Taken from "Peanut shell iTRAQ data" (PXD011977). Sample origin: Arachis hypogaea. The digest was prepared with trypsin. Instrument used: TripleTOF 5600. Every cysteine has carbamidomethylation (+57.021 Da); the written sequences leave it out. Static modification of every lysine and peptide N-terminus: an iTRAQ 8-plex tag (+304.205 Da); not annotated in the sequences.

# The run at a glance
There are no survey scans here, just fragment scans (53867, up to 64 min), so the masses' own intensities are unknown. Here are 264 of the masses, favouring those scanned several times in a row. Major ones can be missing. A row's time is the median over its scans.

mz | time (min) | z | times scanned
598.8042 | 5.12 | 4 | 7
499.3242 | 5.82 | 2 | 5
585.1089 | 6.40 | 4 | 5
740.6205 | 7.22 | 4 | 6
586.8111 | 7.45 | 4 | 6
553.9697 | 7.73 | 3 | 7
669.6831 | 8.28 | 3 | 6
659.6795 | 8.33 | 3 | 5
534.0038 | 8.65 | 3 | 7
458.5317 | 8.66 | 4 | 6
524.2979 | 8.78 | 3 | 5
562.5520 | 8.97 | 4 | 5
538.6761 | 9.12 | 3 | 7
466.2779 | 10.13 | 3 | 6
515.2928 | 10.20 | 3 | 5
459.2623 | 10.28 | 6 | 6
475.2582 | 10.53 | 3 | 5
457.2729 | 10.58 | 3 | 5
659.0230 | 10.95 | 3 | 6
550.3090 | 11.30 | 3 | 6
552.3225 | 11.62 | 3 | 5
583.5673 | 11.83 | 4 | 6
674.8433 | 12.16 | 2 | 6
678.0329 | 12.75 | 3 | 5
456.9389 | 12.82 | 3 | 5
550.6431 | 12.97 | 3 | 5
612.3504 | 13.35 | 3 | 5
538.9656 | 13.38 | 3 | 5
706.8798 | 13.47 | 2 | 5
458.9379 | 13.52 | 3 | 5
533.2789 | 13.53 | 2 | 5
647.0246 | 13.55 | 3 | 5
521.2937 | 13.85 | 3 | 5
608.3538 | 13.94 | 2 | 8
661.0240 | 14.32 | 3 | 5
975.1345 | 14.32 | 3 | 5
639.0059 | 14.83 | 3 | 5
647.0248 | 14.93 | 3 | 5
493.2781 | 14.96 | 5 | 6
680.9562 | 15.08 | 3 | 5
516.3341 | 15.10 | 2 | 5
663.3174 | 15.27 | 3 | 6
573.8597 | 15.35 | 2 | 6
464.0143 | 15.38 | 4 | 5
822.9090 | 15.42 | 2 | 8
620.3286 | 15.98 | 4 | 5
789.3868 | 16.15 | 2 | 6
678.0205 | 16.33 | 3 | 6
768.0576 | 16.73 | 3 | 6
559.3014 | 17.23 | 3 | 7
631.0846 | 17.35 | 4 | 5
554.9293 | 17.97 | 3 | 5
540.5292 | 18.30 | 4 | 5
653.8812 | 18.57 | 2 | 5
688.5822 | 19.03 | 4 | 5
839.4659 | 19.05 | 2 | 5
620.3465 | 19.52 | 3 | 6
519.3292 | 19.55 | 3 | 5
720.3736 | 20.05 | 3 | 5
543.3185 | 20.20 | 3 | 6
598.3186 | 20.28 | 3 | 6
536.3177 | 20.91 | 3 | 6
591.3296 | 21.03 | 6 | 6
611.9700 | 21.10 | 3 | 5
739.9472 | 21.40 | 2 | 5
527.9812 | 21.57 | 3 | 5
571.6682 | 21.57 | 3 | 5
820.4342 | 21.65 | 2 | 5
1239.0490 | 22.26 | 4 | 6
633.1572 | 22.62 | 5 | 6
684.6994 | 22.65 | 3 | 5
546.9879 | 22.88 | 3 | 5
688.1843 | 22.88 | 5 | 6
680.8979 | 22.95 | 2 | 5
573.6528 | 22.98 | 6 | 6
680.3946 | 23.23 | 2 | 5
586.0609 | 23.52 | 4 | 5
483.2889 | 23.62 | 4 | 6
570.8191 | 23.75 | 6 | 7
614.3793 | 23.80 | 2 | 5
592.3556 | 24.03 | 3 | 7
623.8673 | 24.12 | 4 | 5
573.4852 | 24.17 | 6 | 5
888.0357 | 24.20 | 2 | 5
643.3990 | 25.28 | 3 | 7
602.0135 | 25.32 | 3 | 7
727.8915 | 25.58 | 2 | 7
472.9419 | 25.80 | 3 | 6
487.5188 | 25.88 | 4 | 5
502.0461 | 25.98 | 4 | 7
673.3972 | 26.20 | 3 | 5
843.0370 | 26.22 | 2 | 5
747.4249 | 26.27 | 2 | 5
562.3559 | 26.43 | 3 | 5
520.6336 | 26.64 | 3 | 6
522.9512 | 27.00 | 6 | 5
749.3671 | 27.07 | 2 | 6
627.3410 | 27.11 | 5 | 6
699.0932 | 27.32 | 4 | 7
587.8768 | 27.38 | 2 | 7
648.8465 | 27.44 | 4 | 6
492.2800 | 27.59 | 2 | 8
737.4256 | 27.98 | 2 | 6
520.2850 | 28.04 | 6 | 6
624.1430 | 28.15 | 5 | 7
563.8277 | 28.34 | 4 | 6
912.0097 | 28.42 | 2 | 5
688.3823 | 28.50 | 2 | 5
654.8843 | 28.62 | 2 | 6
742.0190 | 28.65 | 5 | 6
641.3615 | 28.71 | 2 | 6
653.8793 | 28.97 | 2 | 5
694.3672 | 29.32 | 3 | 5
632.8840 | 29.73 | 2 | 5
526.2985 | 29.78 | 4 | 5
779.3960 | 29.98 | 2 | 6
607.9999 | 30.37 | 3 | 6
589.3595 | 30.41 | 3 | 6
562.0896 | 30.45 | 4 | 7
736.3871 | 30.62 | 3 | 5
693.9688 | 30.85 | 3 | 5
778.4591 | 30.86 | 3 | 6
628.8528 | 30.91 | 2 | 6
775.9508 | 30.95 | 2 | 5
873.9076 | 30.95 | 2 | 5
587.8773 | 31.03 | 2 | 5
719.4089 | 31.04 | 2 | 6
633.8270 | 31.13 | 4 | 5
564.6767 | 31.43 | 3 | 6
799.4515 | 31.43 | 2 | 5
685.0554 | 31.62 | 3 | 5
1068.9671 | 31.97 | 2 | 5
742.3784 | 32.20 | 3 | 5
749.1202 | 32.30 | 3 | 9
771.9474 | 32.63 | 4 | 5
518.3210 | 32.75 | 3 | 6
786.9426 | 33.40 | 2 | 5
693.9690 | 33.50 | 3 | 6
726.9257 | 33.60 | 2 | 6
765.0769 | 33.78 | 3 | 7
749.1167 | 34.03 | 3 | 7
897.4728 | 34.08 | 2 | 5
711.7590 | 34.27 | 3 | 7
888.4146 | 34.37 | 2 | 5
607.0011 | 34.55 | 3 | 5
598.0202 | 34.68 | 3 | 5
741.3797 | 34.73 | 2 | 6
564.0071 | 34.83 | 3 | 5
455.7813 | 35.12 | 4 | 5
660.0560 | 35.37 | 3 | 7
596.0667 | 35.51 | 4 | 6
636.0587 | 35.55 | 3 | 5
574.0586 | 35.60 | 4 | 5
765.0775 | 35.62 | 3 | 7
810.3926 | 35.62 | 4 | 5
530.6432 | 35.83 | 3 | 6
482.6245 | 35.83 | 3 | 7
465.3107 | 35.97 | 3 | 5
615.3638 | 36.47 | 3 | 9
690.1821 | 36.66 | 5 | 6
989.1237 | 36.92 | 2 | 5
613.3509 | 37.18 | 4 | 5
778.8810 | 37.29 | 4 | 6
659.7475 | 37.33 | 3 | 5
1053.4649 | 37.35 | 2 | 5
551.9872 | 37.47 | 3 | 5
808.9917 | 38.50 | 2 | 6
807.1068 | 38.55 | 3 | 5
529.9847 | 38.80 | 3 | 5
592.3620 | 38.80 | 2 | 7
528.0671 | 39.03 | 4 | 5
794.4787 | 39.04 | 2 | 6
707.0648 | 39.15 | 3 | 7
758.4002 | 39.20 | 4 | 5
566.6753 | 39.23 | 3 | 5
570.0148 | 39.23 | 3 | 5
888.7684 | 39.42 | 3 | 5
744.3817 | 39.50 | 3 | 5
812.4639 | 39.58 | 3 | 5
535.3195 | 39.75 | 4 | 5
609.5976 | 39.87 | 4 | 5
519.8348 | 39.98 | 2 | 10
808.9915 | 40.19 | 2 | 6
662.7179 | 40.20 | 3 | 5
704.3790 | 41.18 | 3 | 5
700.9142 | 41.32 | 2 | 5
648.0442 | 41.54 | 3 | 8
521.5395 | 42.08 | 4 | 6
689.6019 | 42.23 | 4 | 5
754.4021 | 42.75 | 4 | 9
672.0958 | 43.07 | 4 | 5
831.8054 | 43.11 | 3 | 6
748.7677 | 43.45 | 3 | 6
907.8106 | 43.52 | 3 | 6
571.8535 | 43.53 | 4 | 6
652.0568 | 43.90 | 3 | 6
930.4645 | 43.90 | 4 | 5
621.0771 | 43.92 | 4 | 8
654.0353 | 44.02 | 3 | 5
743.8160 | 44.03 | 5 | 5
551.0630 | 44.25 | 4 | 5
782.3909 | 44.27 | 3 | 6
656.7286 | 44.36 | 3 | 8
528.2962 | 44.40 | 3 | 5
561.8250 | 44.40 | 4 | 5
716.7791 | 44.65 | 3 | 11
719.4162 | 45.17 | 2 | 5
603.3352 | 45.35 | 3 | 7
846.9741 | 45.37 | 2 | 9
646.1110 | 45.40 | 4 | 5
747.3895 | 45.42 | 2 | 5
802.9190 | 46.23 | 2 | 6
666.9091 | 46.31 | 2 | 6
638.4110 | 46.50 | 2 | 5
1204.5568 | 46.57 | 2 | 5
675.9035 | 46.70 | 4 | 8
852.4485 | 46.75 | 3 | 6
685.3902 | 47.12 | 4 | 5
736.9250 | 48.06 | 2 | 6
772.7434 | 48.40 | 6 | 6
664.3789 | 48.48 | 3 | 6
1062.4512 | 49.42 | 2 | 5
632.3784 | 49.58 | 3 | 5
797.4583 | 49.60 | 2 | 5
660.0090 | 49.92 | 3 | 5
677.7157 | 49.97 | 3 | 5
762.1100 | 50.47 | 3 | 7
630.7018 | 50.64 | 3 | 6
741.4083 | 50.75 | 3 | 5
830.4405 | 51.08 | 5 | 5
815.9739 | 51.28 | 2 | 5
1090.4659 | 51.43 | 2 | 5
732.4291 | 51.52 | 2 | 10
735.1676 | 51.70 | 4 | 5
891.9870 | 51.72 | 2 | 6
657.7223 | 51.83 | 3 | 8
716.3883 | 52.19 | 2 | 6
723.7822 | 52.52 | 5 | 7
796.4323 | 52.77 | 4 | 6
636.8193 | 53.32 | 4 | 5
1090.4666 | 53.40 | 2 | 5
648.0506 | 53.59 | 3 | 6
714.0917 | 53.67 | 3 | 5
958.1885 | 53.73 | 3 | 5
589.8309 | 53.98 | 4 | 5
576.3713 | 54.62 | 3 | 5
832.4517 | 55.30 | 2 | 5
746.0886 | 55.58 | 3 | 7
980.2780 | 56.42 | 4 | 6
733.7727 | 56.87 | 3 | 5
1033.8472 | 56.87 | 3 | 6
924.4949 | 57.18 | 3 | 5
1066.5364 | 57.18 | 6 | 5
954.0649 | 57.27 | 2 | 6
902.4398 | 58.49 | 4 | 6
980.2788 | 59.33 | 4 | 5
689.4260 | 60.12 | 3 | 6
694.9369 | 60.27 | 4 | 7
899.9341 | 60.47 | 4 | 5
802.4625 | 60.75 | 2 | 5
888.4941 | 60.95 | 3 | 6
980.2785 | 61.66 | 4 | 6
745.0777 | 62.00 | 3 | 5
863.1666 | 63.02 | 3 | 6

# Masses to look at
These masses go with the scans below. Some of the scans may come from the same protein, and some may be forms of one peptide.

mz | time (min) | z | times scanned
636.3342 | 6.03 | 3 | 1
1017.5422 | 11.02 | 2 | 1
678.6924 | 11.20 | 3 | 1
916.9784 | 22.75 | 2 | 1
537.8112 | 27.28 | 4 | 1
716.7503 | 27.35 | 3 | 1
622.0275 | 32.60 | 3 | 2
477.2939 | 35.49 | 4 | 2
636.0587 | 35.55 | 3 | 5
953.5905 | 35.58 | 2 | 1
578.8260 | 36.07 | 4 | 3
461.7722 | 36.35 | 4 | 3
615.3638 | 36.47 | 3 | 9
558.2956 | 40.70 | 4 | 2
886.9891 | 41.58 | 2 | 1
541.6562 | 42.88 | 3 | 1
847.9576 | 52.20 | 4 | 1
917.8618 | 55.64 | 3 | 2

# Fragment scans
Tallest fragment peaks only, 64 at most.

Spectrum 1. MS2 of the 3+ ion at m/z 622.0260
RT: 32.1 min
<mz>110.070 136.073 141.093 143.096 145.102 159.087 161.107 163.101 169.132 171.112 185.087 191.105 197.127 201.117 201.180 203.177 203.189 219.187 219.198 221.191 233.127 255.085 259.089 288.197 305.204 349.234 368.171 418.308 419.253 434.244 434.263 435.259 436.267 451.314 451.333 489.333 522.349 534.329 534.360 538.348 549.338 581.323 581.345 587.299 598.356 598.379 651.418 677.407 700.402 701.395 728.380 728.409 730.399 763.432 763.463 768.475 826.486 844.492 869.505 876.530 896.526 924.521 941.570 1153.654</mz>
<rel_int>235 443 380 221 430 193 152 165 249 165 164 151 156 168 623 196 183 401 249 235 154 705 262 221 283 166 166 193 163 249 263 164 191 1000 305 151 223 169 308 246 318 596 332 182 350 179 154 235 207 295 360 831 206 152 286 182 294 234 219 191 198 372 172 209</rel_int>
What it could be:
- EFFPVATGLM(+15.99)K [0.99]
From: Uncharacterized protein (Ahy_A07g035610, A0A445CE79)
Explained peaks:
y(1) 451.314
y(2) 598.356
y(5) 869.505
y(5)^2 435.259
b(1) 434.263
b(2) 581.323
b(3) 728.380
b(5) 924.521
y(2)-CH4SO 534.360
a(3) 700.402

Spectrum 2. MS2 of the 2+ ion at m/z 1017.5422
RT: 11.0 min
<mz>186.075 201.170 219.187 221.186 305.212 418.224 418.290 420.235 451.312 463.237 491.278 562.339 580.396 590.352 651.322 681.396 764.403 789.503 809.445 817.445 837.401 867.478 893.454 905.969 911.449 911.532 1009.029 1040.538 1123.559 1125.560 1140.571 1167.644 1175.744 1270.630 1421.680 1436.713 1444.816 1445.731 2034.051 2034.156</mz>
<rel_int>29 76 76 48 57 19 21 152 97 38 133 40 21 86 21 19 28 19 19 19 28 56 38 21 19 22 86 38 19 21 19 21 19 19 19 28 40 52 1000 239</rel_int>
What it could be:
- DAVSSFQQGETEK [0.99]
From: cysteine--tRNA ligase (Ahy_B09g099866, A0A444XV50)
Explained peaks:
y(1) 451.312
y(3) 681.396
y(5) 867.478
y(7) 1123.559
y(8) 1270.630
b(1) 420.235
b(2) 491.278
b(3) 590.352
b(5) 764.403
b(6)-H2O 893.454
b(11)-H2O 1436.713
a(3) 562.339
precursor-NH3^2 1009.029
precursor 2034.051
tag ion 305.212

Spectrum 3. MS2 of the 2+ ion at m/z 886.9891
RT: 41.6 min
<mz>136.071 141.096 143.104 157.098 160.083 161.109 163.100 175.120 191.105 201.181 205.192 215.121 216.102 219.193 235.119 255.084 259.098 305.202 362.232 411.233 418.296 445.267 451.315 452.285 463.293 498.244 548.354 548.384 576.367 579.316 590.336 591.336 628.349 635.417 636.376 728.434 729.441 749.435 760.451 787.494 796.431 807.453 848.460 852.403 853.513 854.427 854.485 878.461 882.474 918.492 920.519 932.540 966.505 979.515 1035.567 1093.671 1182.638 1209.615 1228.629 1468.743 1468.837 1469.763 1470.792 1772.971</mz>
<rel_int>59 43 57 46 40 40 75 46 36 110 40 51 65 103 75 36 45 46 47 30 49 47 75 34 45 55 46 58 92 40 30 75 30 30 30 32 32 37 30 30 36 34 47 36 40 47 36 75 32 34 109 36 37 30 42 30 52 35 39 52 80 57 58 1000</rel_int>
What it could be:
- GTQFDLVEYLQR [0.99]
From: WD40-like protein (303L13_6, G0Y6T6)
Explained peaks:
y(1) 175.120
y(4) 579.316
y(7) 920.519
y(8) 1035.567
y(9) 1182.638
b(1) 362.232
b(3) 591.336
b(6) 966.505
b(10) 1470.792
b(2)-H2O 445.267
precursor-NH3^2 878.461

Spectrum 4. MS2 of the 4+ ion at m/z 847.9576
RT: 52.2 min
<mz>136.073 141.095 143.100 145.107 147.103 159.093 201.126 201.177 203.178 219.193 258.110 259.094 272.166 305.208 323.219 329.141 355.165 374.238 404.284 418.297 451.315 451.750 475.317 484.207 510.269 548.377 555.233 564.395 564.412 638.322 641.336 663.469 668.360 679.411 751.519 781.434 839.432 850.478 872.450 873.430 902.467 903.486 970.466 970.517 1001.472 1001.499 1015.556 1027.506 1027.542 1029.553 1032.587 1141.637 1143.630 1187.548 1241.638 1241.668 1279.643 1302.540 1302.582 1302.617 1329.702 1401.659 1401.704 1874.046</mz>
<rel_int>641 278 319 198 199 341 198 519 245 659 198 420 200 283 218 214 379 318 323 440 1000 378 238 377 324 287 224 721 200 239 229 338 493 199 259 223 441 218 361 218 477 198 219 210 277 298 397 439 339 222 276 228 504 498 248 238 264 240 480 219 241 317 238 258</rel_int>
What it could be:
- LGFGCMGLTGAYNDPLPEQEAISVIK [0.90]
From: NADP-dependent oxidoreductase domain-containing protein (Ahy_A06g027506, A0A445CNX1)
Explained peaks:
y(1) 451.315
y(2) 564.395
y(3) 663.469
b(1) 418.297
b(2) 475.317
b(4) 679.411
b(5) 839.432
b(6) 970.466
b(7) 1027.506
b(9) 1241.638
imm Y 136.073

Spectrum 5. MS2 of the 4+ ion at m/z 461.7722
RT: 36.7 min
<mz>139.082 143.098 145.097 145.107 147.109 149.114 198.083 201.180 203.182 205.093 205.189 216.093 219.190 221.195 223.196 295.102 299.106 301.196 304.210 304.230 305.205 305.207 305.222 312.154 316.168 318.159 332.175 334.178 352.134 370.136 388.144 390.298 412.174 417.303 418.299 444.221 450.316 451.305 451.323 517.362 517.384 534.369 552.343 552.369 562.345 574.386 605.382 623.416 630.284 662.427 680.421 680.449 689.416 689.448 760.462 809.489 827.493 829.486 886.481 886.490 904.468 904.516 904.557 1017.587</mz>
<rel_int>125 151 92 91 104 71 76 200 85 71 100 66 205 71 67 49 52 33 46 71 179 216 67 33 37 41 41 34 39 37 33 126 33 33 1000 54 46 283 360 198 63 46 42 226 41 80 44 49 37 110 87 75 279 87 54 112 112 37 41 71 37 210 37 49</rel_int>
What it could be:
- LVGDASGLFGATK [0.99]
From: Leucine-rich repeat-containing N-terminal plant-type domain-containing protein (Ahy_A06g026677, A0A445CLA4)
Explained peaks:
y(1) 451.323
y(2) 552.369
y(4) 680.421
y(5) 827.493
b(1) 418.299
b(2) 517.362
b(3) 574.386
b(4) 689.416
b(5) 760.462
b(7) 904.516
b(8) 1017.587
y(3)-H2O 605.382
y(5)-H2O 809.489
b(6)-H2O 829.486
b(7)-H2O 886.490
a(1) 390.298

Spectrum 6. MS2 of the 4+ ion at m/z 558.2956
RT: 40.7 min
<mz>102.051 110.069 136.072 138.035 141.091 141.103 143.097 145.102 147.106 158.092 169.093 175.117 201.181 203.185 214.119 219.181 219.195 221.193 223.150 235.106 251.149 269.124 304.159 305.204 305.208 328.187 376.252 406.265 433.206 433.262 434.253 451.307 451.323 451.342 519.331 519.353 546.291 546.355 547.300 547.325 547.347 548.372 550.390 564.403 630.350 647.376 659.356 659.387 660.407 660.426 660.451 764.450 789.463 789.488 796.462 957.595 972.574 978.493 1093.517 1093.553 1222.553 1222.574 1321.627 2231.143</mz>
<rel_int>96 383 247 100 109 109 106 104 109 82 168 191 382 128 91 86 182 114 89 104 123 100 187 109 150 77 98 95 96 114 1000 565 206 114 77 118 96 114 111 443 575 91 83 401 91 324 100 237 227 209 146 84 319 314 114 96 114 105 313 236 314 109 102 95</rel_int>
What it could be:
- RADMAEDEVLHLIEER [0.99]
From: cysteine--tRNA ligase (Ahy_B09g099866, A0A444XV50)
Explained peaks:
y(1) 175.117
y(2) 304.159
y(3) 433.206
y(4) 546.291
y(5) 659.356
b(3) 647.376
b(6) 978.493
b(7) 1093.517
b(8) 1222.574
b(9) 1321.627
y(1)-NH3 158.092
b(3)-NH3 630.350
imm H 110.069
tag ion 305.208

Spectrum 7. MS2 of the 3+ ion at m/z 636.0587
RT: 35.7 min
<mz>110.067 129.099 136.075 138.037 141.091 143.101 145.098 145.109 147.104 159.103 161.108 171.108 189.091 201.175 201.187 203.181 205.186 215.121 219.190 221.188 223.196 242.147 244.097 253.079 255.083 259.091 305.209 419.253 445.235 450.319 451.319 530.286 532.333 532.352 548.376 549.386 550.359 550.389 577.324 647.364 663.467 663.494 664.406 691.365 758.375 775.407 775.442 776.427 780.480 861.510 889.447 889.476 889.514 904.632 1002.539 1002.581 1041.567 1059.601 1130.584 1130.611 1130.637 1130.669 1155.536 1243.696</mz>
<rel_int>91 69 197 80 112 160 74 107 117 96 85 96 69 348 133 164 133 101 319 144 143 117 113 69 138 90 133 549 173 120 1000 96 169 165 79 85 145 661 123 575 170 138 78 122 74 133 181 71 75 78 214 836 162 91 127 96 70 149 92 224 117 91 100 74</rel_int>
What it could be:
- NLDQNIGALLVK [0.99]
From: NADP-dependent oxidoreductase domain-containing protein (Ahy_A06g027506, A0A445CNX1)
Explained peaks:
y(1) 451.319
y(2) 550.389
y(3) 663.467
b(1) 419.253
b(2) 532.333
b(3) 647.364
b(5) 889.476
b(6) 1002.539
b(8) 1130.611
b(9) 1243.696
b(7)-H2O 1041.567
internal-IGA 242.147

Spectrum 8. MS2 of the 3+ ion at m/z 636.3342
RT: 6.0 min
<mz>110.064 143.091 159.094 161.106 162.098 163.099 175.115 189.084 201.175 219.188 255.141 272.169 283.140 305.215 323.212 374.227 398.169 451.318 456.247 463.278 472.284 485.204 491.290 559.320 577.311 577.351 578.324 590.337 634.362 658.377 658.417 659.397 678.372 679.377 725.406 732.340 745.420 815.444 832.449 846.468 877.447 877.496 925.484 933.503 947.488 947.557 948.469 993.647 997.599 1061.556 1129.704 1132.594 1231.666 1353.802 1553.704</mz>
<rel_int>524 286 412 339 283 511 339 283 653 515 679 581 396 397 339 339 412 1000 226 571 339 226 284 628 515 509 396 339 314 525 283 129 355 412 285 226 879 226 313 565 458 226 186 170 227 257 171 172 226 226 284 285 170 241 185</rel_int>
What it could be:
- SANTPANDSSVSTVPR [0.99]
From: a variant or close relative of NADP-dependent oxidoreductase domain-containing protein (Ahy_A06g027506, A0A445CNX1)
Explained peaks:
y(2) 272.169
y(4) 472.284
y(5) 559.320
y(6) 658.377
y(7) 745.420
y(8) 832.449
y(9) 947.488
b(2) 463.278
b(4) 678.372
b(6) 846.468
y(2)-NH3 255.141
internal-PAN 283.140
internal-PAND 398.169
tag ion 305.215

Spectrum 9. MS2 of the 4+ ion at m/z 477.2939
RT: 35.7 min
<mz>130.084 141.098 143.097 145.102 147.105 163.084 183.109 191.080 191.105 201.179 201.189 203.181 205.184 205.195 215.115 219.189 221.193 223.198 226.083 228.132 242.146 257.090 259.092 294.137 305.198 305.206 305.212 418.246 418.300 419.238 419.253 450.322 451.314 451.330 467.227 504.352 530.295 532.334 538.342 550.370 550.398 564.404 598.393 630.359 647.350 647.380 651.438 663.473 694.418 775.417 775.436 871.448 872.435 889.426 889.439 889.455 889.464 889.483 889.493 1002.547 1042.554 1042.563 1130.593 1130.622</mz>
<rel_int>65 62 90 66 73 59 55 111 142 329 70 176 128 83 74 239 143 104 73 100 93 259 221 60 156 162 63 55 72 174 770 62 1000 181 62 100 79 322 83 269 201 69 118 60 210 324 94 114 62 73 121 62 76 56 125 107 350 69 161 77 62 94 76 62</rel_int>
The same neutral mass as scan 7, in a different charge state and at about the same time. Recurring here: that scan's b(2), b(3), b(5), b(6), b(8), y(1), y(2) and y(3).
What it could be:
- NLDQNIGALLVK [0.99]
From: NADP-dependent oxidoreductase domain-containing protein (Ahy_A06g027506, A0A445CNX1)
Explained peaks:
y(1) 451.314
y(2) 550.398
y(3) 663.473
b(1) 419.253
b(2) 532.334
b(3) 647.380
b(4) 775.417
b(5) 889.464
b(6) 1002.547
b(8) 1130.622
b(5)-H2O 871.448
b(5)-NH3 872.435
b(7)-NH3 1042.554
a(2) 504.352
tag ion 305.212

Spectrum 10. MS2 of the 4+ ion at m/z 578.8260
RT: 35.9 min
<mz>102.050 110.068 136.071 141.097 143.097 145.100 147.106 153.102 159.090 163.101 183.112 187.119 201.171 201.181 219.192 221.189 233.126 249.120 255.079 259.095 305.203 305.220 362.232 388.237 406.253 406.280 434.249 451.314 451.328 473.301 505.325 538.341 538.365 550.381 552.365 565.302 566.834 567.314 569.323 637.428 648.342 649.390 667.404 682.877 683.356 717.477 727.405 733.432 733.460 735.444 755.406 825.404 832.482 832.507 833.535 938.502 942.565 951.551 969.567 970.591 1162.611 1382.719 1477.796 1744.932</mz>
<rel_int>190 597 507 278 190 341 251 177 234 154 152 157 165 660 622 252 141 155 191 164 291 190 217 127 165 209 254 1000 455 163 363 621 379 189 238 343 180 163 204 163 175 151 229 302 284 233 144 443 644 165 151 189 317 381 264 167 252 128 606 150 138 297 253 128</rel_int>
What it could be:
- TVIDVHYYSLFESK as its M+3 isotope [0.99]
From: Uncharacterized protein (Ahy_A07g035610, A0A445CE79)
Explained peaks:
y(1) 451.314
y(2) 538.341
y(3) 667.404
b(1) 406.253
b(2) 505.325
b(4) 733.432
b(5) 832.507
b(6) 969.567
b(8)^2 648.342
b(9) 1382.719
y(3)-H2O 649.390
b(6)-H2O 951.551
b(10)-H2O 1477.796
imm H 110.068

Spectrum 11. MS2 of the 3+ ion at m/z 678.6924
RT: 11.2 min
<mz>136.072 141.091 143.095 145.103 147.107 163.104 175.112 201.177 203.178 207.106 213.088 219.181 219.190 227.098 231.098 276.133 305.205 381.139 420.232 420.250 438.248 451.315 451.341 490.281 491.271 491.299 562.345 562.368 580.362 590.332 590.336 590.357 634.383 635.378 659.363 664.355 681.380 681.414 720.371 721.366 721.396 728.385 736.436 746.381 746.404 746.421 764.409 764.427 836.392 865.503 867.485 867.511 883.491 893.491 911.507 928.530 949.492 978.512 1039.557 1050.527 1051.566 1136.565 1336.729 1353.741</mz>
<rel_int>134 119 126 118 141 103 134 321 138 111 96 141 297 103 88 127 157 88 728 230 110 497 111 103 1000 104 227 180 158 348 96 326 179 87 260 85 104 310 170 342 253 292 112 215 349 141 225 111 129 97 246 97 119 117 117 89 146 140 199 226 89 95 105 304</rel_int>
Same neutral mass as scan 2, at another charge and at about the same time. Shared peaks include scan 2's b(1), b(2), b(5), y(1) and y(5).
What it could be:
- DAVSSFQQGETEK [0.99]
From: cysteine--tRNA ligase (Ahy_B09g099866, A0A444XV50)
Explained peaks:
y(1) 451.315
y(2) 580.362
y(3) 681.414
y(5) 867.485
b(1) 420.232
b(2) 491.271
b(3) 590.336
b(5) 764.409
y(6)-NH3 978.512
b(4)-H2O 659.363
b(5)-H2O 746.404
a(3) 562.345

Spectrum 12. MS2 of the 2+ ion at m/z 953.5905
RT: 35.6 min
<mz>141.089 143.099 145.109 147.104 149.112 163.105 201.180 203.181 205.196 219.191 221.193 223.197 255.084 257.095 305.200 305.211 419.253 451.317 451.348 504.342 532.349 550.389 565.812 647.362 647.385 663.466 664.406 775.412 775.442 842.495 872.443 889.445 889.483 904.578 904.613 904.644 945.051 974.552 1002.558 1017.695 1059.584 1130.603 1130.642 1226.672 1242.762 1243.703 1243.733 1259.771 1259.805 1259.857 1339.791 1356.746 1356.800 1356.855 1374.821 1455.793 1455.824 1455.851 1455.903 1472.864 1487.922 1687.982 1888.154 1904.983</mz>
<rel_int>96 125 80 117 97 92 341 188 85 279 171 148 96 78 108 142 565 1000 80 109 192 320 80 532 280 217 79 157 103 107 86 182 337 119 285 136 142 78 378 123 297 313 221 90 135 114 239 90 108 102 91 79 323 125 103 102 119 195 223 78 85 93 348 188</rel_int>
The same neutral mass as scan 7, in a different charge state and at about the same time. Shared peaks include that scan's b(3), b(5), b(6), b(8), b(9), y(1), y(2) and y(3).
What it could be:
- NLDQNIGALLVK [0.99]
From: NADP-dependent oxidoreductase domain-containing protein (Ahy_A06g027506, A0A445CNX1)
Explained peaks:
y(1) 451.317
y(2) 550.389
y(3) 663.466
y(6) 904.613
y(7) 1017.695
y(9) 1259.805
y(10) 1374.821
y(11) 1487.922
b(1) 419.253
b(2) 532.349
b(3) 647.362
b(4) 775.412
b(5) 889.483
b(6) 1002.558
b(7) 1059.584
b(8) 1130.603
b(9) 1243.703
b(10) 1356.800
b(11) 1455.851
y(9)-NH3 1242.762
b(5)-NH3 872.443
b(9)-NH3 1226.672
a(2) 504.342
precursor-NH3^2 945.051
tag ion 305.211

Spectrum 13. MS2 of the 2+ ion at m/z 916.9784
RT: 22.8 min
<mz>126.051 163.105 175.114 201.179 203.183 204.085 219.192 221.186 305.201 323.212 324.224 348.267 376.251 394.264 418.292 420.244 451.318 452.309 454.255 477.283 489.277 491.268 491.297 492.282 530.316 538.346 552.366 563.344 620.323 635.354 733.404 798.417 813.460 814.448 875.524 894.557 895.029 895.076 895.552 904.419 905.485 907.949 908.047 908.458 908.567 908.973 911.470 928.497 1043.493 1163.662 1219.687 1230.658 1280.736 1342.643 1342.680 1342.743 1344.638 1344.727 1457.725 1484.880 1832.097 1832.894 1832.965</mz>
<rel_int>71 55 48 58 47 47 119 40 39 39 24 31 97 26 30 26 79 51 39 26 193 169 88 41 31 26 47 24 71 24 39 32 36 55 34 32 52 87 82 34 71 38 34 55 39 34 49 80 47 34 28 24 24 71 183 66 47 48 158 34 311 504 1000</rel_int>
What it could be:
- AN(+0.98)EIGDNPLDLSNR [0.99]
From: cysteine--tRNA ligase (Ahy_B09g099866, A0A444XV50)
Explained peaks:
y(4) 489.277
y(7) 814.448
y(8) 928.497
y(9) 1043.493
y(12) 1342.643
b(1) 376.251
b(2) 491.268
b(3) 620.323
b(4) 733.404
b(10) 1344.638
b(11) 1457.725
y(8)-NH3 911.470
precursor-H2O^2 907.949
precursor-NH3^2 908.458

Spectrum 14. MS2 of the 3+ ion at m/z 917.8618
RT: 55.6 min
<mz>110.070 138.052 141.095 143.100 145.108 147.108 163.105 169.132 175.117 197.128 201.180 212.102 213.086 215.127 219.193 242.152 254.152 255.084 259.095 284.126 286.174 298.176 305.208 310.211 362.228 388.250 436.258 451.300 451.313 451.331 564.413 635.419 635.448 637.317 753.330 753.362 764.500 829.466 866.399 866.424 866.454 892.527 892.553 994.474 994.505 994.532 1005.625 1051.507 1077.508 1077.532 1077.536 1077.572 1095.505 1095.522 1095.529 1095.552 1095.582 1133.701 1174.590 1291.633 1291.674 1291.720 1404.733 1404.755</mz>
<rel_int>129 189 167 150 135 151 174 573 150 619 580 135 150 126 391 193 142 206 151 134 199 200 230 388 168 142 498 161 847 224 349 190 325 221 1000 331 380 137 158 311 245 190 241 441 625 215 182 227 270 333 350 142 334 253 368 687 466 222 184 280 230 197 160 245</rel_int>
What it could be:
- MSDDLQTPVLLTGAIQEALK [0.99]
From: cysteine--tRNA ligase (Ahy_B09g099866, A0A444XV50)
Explained peaks:
y(1) 451.313
y(2) 564.413
y(3) 635.448
y(5) 892.553
y(6) 1005.625
y(8) 1133.701
b(1) 436.258
b(4) 753.330
b(5) 866.424
b(6) 994.474
b(7) 1095.529
b(9) 1291.633
b(10) 1404.733
b(7)-H2O 1077.508
b(8)-H2O 1174.590
internal-GAI 242.152
internal-TPV 298.176
internal-PVL 310.211

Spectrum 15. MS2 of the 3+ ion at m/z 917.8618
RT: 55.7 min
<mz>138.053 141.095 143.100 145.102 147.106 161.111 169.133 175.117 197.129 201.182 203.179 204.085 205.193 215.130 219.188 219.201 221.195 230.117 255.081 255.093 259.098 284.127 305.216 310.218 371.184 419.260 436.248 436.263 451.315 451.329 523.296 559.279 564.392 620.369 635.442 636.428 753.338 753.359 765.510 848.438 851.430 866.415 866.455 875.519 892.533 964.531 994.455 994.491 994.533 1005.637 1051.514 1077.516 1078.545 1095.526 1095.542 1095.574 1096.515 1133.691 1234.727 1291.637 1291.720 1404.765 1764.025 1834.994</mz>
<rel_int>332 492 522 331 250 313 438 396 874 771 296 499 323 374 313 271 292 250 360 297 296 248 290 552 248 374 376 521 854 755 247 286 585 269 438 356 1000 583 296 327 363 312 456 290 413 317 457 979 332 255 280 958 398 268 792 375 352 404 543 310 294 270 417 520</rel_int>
Same precursor as scan 14 and at about the same time. Recurring here: that scan's b(6), b(7), b(9), y(1), y(3), y(5), y(6) and y(8).
What it could be:
- MSDDLQTPVLLTGAIQEALK [0.99]
From: cysteine--tRNA ligase (Ahy_B09g099866, A0A444XV50)
Explained peaks:
y(1) 451.315
y(2) 564.392
y(3) 635.442
y(5) 892.533
y(6) 1005.637
y(8) 1133.691
y(9) 1234.727
b(1) 436.248
b(4) 753.338
b(5) 866.415
b(6) 994.491
b(7) 1095.526
b(9) 1291.637
y(5)-NH3 875.519
b(7)-H2O 1077.516

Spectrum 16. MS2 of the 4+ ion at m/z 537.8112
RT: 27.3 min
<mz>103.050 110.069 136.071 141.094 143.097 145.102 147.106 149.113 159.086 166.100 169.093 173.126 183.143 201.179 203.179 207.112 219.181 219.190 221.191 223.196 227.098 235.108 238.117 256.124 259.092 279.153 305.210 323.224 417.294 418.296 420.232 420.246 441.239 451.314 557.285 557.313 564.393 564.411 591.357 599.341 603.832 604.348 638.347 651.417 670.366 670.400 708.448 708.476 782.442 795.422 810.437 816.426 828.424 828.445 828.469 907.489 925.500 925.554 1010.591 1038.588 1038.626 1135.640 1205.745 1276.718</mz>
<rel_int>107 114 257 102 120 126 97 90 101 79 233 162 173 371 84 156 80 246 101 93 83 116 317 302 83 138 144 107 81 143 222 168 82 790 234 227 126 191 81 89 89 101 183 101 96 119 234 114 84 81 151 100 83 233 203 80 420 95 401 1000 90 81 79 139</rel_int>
What it could be:
- N(+0.98)HLTGPIPASFGSLK [0.99]
From: Leucine-rich repeat-containing N-terminal plant-type domain-containing protein (Ahy_A06g026677, A0A445CLA4)
Explained peaks:
y(1) 451.314
y(2) 564.411
y(4) 708.448
b(1) 420.246
b(2)^2 279.153
b(5) 828.445
b(6) 925.500
b(7) 1038.588
b(8) 1135.640
b(9)^2 603.832
b(5)-H2O 810.437
b(6)-H2O 907.489
b(10)-H2O^2 638.347
a(7) 1010.591
imm H 110.069
tag ion 305.210

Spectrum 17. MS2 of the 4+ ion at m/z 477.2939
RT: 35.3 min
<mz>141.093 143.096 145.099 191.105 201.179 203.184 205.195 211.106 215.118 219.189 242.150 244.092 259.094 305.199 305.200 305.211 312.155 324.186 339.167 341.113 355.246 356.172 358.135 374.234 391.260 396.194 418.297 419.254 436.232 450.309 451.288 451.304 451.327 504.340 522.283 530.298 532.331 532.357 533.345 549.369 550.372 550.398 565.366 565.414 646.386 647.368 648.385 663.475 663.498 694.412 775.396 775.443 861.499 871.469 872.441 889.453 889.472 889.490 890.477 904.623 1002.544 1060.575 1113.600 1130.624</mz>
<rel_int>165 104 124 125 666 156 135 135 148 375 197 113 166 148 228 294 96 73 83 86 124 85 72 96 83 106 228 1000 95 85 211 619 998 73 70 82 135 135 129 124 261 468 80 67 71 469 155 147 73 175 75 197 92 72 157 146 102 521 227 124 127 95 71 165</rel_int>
The same precursor as scan 9 and at about the same time. Shared peaks include that scan's b(1), b(2), b(3), b(5), b(6), b(8) and y(3).
What it could be:
- NLDQNIGALLVK [0.99]
From: NADP-dependent oxidoreductase domain-containing protein (Ahy_A06g027506, A0A445CNX1)
Explained peaks:
y(1) 451.327
y(3) 663.475
y(6) 904.623
b(1) 419.254
b(2) 532.331
b(3) 647.368
b(5) 889.472
b(6) 1002.544
b(8) 1130.624
b(5)-H2O 871.469
b(5)-NH3 872.441
b(8)-NH3 1113.600
a(1) 391.260
a(2) 504.340
internal-IGA 242.150
internal-DQN 358.135

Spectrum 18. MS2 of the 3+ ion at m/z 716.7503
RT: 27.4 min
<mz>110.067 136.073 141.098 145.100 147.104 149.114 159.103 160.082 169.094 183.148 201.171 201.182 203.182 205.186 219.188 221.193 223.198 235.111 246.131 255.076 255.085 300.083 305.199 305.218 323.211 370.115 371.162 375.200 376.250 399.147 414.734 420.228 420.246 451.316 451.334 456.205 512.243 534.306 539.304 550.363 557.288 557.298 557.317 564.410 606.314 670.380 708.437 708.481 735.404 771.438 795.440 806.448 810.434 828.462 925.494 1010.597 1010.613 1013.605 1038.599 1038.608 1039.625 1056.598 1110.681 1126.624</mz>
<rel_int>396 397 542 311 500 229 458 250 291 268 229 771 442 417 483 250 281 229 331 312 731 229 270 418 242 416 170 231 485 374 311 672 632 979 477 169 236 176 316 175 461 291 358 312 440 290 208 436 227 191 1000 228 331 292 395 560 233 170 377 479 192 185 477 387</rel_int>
The same neutral mass as scan 16, at another charge and at about the same time. The peaks in common include scan 16's b(1), b(5), b(6), b(7), y(1) and y(2).
What it could be:
- N(+0.98)HLTGPIPASFGSLK [0.99]
From: Leucine-rich repeat-containing N-terminal plant-type domain-containing protein (Ahy_A06g026677, A0A445CLA4)
Explained peaks:
y(1) 451.316
y(2) 564.410
y(7) 1013.605
b(1) 420.246
b(2) 557.298
b(3) 670.380
b(4) 771.438
b(5) 828.462
b(5)^2 414.734
b(6) 925.494
b(7) 1038.599
b(2)-H2O 539.304
b(5)-H2O 810.434
tag ion 305.218

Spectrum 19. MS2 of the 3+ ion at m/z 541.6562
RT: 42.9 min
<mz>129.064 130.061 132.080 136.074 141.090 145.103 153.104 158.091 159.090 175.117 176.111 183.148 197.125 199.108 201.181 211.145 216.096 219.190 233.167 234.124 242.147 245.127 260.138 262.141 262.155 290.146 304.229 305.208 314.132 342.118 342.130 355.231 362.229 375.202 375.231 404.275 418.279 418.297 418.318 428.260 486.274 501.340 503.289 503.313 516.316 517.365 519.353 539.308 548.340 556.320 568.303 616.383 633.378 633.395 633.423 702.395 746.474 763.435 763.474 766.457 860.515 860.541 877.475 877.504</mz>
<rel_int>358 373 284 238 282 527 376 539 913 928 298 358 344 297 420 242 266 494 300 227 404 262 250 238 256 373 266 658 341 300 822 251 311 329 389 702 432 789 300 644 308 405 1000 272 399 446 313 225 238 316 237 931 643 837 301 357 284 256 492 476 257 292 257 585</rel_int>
What it could be:
- LTNLNFLQISR [0.99]
From: Leucine-rich repeat-containing N-terminal plant-type domain-containing protein (Ahy_A06g026677, A0A445CLA4)
Explained peaks:
y(1) 175.117
y(2) 262.155
y(3) 375.231
y(4) 503.289
y(5) 616.383
y(6) 763.435
y(7) 877.475
b(1) 418.297
b(2) 519.353
b(3) 633.395
b(4) 746.474
b(5) 860.515
y(1)-NH3 158.091
y(2)-NH3 245.127
y(4)-NH3 486.274
b(2)-H2O 501.340
internal-LQI 355.231
internal-LNF 375.202

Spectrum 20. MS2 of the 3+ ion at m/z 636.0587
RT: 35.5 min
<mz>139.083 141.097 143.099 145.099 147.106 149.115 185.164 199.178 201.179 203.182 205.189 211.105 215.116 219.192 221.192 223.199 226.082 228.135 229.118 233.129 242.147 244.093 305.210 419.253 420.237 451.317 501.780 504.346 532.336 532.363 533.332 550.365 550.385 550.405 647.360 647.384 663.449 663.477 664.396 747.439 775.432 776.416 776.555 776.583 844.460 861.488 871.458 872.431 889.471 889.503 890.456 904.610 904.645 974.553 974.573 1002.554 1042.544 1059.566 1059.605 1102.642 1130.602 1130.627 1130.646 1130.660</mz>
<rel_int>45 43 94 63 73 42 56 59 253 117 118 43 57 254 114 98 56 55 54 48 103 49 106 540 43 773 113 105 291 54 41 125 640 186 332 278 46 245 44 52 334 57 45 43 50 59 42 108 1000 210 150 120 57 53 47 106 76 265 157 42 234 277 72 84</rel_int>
The same precursor as scan 7 and at about the same time. Shared peaks include scan 7's b(2), b(3), b(5), b(6), b(8), y(1), y(2) and y(3).
What it could be:
- NLDQNIGALLVK [0.99]
From: NADP-dependent oxidoreductase domain-containing protein (Ahy_A06g027506, A0A445CNX1)
Explained peaks:
y(1) 451.317
y(2) 550.385
y(3) 663.477
y(4) 776.555
y(6) 904.610
b(1) 419.253
b(2) 532.336
b(3) 647.360
b(4) 775.432
b(5) 889.471
b(6) 1002.554
b(7) 1059.566
b(8) 1130.602
b(5)-H2O 871.458
b(5)-NH3 872.431
b(7)-NH3 1042.544
a(2) 504.346
a(6) 974.553
internal-NI 228.135
internal-LD 229.118
internal-IGA 242.147
internal-DQ 244.093
tag ion 305.210

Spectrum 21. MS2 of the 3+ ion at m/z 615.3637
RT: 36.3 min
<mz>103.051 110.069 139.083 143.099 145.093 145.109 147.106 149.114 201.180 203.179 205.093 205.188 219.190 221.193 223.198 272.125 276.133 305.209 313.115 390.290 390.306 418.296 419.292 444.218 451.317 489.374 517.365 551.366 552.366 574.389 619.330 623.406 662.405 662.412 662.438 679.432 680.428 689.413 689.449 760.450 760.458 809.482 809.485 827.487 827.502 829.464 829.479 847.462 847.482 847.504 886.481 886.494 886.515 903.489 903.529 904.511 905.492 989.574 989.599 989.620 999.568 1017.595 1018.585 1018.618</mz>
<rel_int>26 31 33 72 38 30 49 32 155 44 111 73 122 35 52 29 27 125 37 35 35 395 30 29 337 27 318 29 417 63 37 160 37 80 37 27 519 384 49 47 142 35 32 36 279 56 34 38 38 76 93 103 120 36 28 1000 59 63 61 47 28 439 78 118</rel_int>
Same neutral mass as scan 5, at another charge and at about the same time. Shared peaks include that scan's b(4), b(5), b(7), b(8), y(1), y(2), y(4) and y(5).
What it could be:
- LVGDASGLFGATK [0.99]
From: Leucine-rich repeat-containing N-terminal plant-type domain-containing protein (Ahy_A06g026677, A0A445CLA4)
Explained peaks:
y(1) 451.317
y(2) 552.366
y(3) 623.406
y(4) 680.428
y(5) 827.487
b(1) 418.296
b(2) 517.365
b(3) 574.389
b(4) 689.413
b(5) 760.450
b(6) 847.482
b(7) 904.511
b(8) 1017.595
y(4)-H2O 662.412
y(5)-H2O 809.482
b(6)-H2O 829.479
b(7)-H2O 886.494
b(8)-H2O 999.568
a(1) 390.306
a(2) 489.374
a(8) 989.599
internal-VGD 272.125
internal-FGA 276.133

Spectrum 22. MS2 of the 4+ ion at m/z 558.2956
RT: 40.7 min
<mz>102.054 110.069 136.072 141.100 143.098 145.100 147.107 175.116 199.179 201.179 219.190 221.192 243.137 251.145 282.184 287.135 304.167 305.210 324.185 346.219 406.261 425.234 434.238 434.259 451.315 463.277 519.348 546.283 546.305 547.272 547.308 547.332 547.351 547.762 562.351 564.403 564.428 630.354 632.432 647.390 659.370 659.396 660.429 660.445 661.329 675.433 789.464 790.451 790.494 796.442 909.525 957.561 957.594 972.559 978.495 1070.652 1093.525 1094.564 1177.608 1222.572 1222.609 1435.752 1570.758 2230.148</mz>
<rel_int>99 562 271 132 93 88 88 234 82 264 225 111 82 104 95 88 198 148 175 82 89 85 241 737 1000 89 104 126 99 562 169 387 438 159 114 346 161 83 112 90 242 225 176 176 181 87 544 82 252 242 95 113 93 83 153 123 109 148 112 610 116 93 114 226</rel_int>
The same precursor as scan 6 and at about the same time. Recurring here: that scan's b(3), b(6), b(7), b(8), y(1), y(2), y(4) and y(5).
What it could be:
- RADMAEDEVLHLIEER [0.99]
From: cysteine--tRNA ligase (Ahy_B09g099866, A0A444XV50)
Explained peaks:
y(1) 175.116
y(2) 304.167
y(4) 546.283
y(5) 659.370
y(6) 796.442
y(7) 909.525
b(3) 647.390
b(5)^2 425.234
b(6) 978.495
b(7) 1093.525
b(7)^2 547.272
b(8) 1222.572
b(9)^2 661.329
y(2)-NH3 287.135
b(3)-NH3 630.354
precursor 2230.148
imm E 102.054
imm H 110.069

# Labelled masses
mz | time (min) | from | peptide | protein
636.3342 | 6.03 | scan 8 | SANTPANDSSVSTVPR | a variant or close relative of NADP-dependent oxidoreductase domain-containing protein (A0A445CNX1)
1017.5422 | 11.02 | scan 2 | DAVSSFQQGETEK | cysteine--tRNA ligase (A0A444XV50)
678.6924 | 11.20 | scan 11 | DAVSSFQQGETEK | cysteine--tRNA ligase (A0A444XV50)
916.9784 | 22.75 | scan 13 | AN(+0.98)EIGDNPLDLSNR | cysteine--tRNA ligase (A0A444XV50)
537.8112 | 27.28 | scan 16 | N(+0.98)HLTGPIPASFGSLK | Leucine-rich repeat-containing N-terminal plant-type domain-containing protein (A0A445CLA4)
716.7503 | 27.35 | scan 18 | N(+0.98)HLTGPIPASFGSLK | Leucine-rich repeat-containing N-terminal plant-type domain-containing protein (A0A445CLA4)
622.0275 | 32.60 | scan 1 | EFFPVATGLM(+15.99)K | Uncharacterized protein (A0A445CE79)
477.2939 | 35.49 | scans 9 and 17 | NLDQNIGALLVK | NADP-dependent oxidoreductase domain-containing protein (A0A445CNX1)
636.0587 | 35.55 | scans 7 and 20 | NLDQNIGALLVK | NADP-dependent oxidoreductase domain-containing protein (A0A445CNX1)
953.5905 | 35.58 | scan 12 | NLDQNIGALLVK | NADP-dependent oxidoreductase domain-containing protein (A0A445CNX1)
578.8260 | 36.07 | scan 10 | TVIDVHYYSLFESK as its M+3 isotope | Uncharacterized protein (A0A445CE79)
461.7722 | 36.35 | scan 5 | LVGDASGLFGATK | Leucine-rich repeat-containing N-terminal plant-type domain-containing protein (A0A445CLA4)
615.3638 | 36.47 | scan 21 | LVGDASGLFGATK | Leucine-rich repeat-containing N-terminal plant-type domain-containing protein (A0A445CLA4)
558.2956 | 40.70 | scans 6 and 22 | RADMAEDEVLHLIEER | cysteine--tRNA ligase (A0A444XV50)
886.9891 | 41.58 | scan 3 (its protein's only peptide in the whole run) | GTQFDLVEYLQR | WD40-like protein (G0Y6T6) (rests on one peptide)
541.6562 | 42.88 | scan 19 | LTNLNFLQISR | Leucine-rich repeat-containing N-terminal plant-type domain-containing protein (A0A445CLA4)
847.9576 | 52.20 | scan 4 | LGFGCMGLTGAYNDPLPEQEAISVIK | NADP-dependent oxidoreductase domain-containing protein (A0A445CNX1)
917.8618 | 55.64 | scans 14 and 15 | MSDDLQTPVLLTGAIQEALK | cysteine--tRNA ligase (A0A444XV50)

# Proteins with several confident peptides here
- Scans 1 and 10: 2 peptides of Uncharacterized protein (Ahy_A07g035610, A0A445CE79). These scans cover residues 387-411 of its 505 residues.
- Scans 2, 6, 11, 13, 14, 15 and 22: 4 peptides of cysteine--tRNA ligase (Ahy_B09g099866, A0A444XV50). These scans cover residues 84-97, 333-345, 371-390 and 451-466 of its 529 residues.
- Scans 4, 7, 8, 9, 12, 17 and 20: 3 peptides of NADP-dependent oxidoreductase domain-containing protein (Ahy_A06g027506, A0A445CNX1) or of its close relatives.
- Scans 5, 16, 18, 19 and 21: 3 peptides of Leucine-rich repeat-containing N-terminal plant-type domain-containing protein (Ahy_A06g026677, A0A445CLA4). These scans cover residues 122-132, 181-195 and 230-242 of its 335 residues.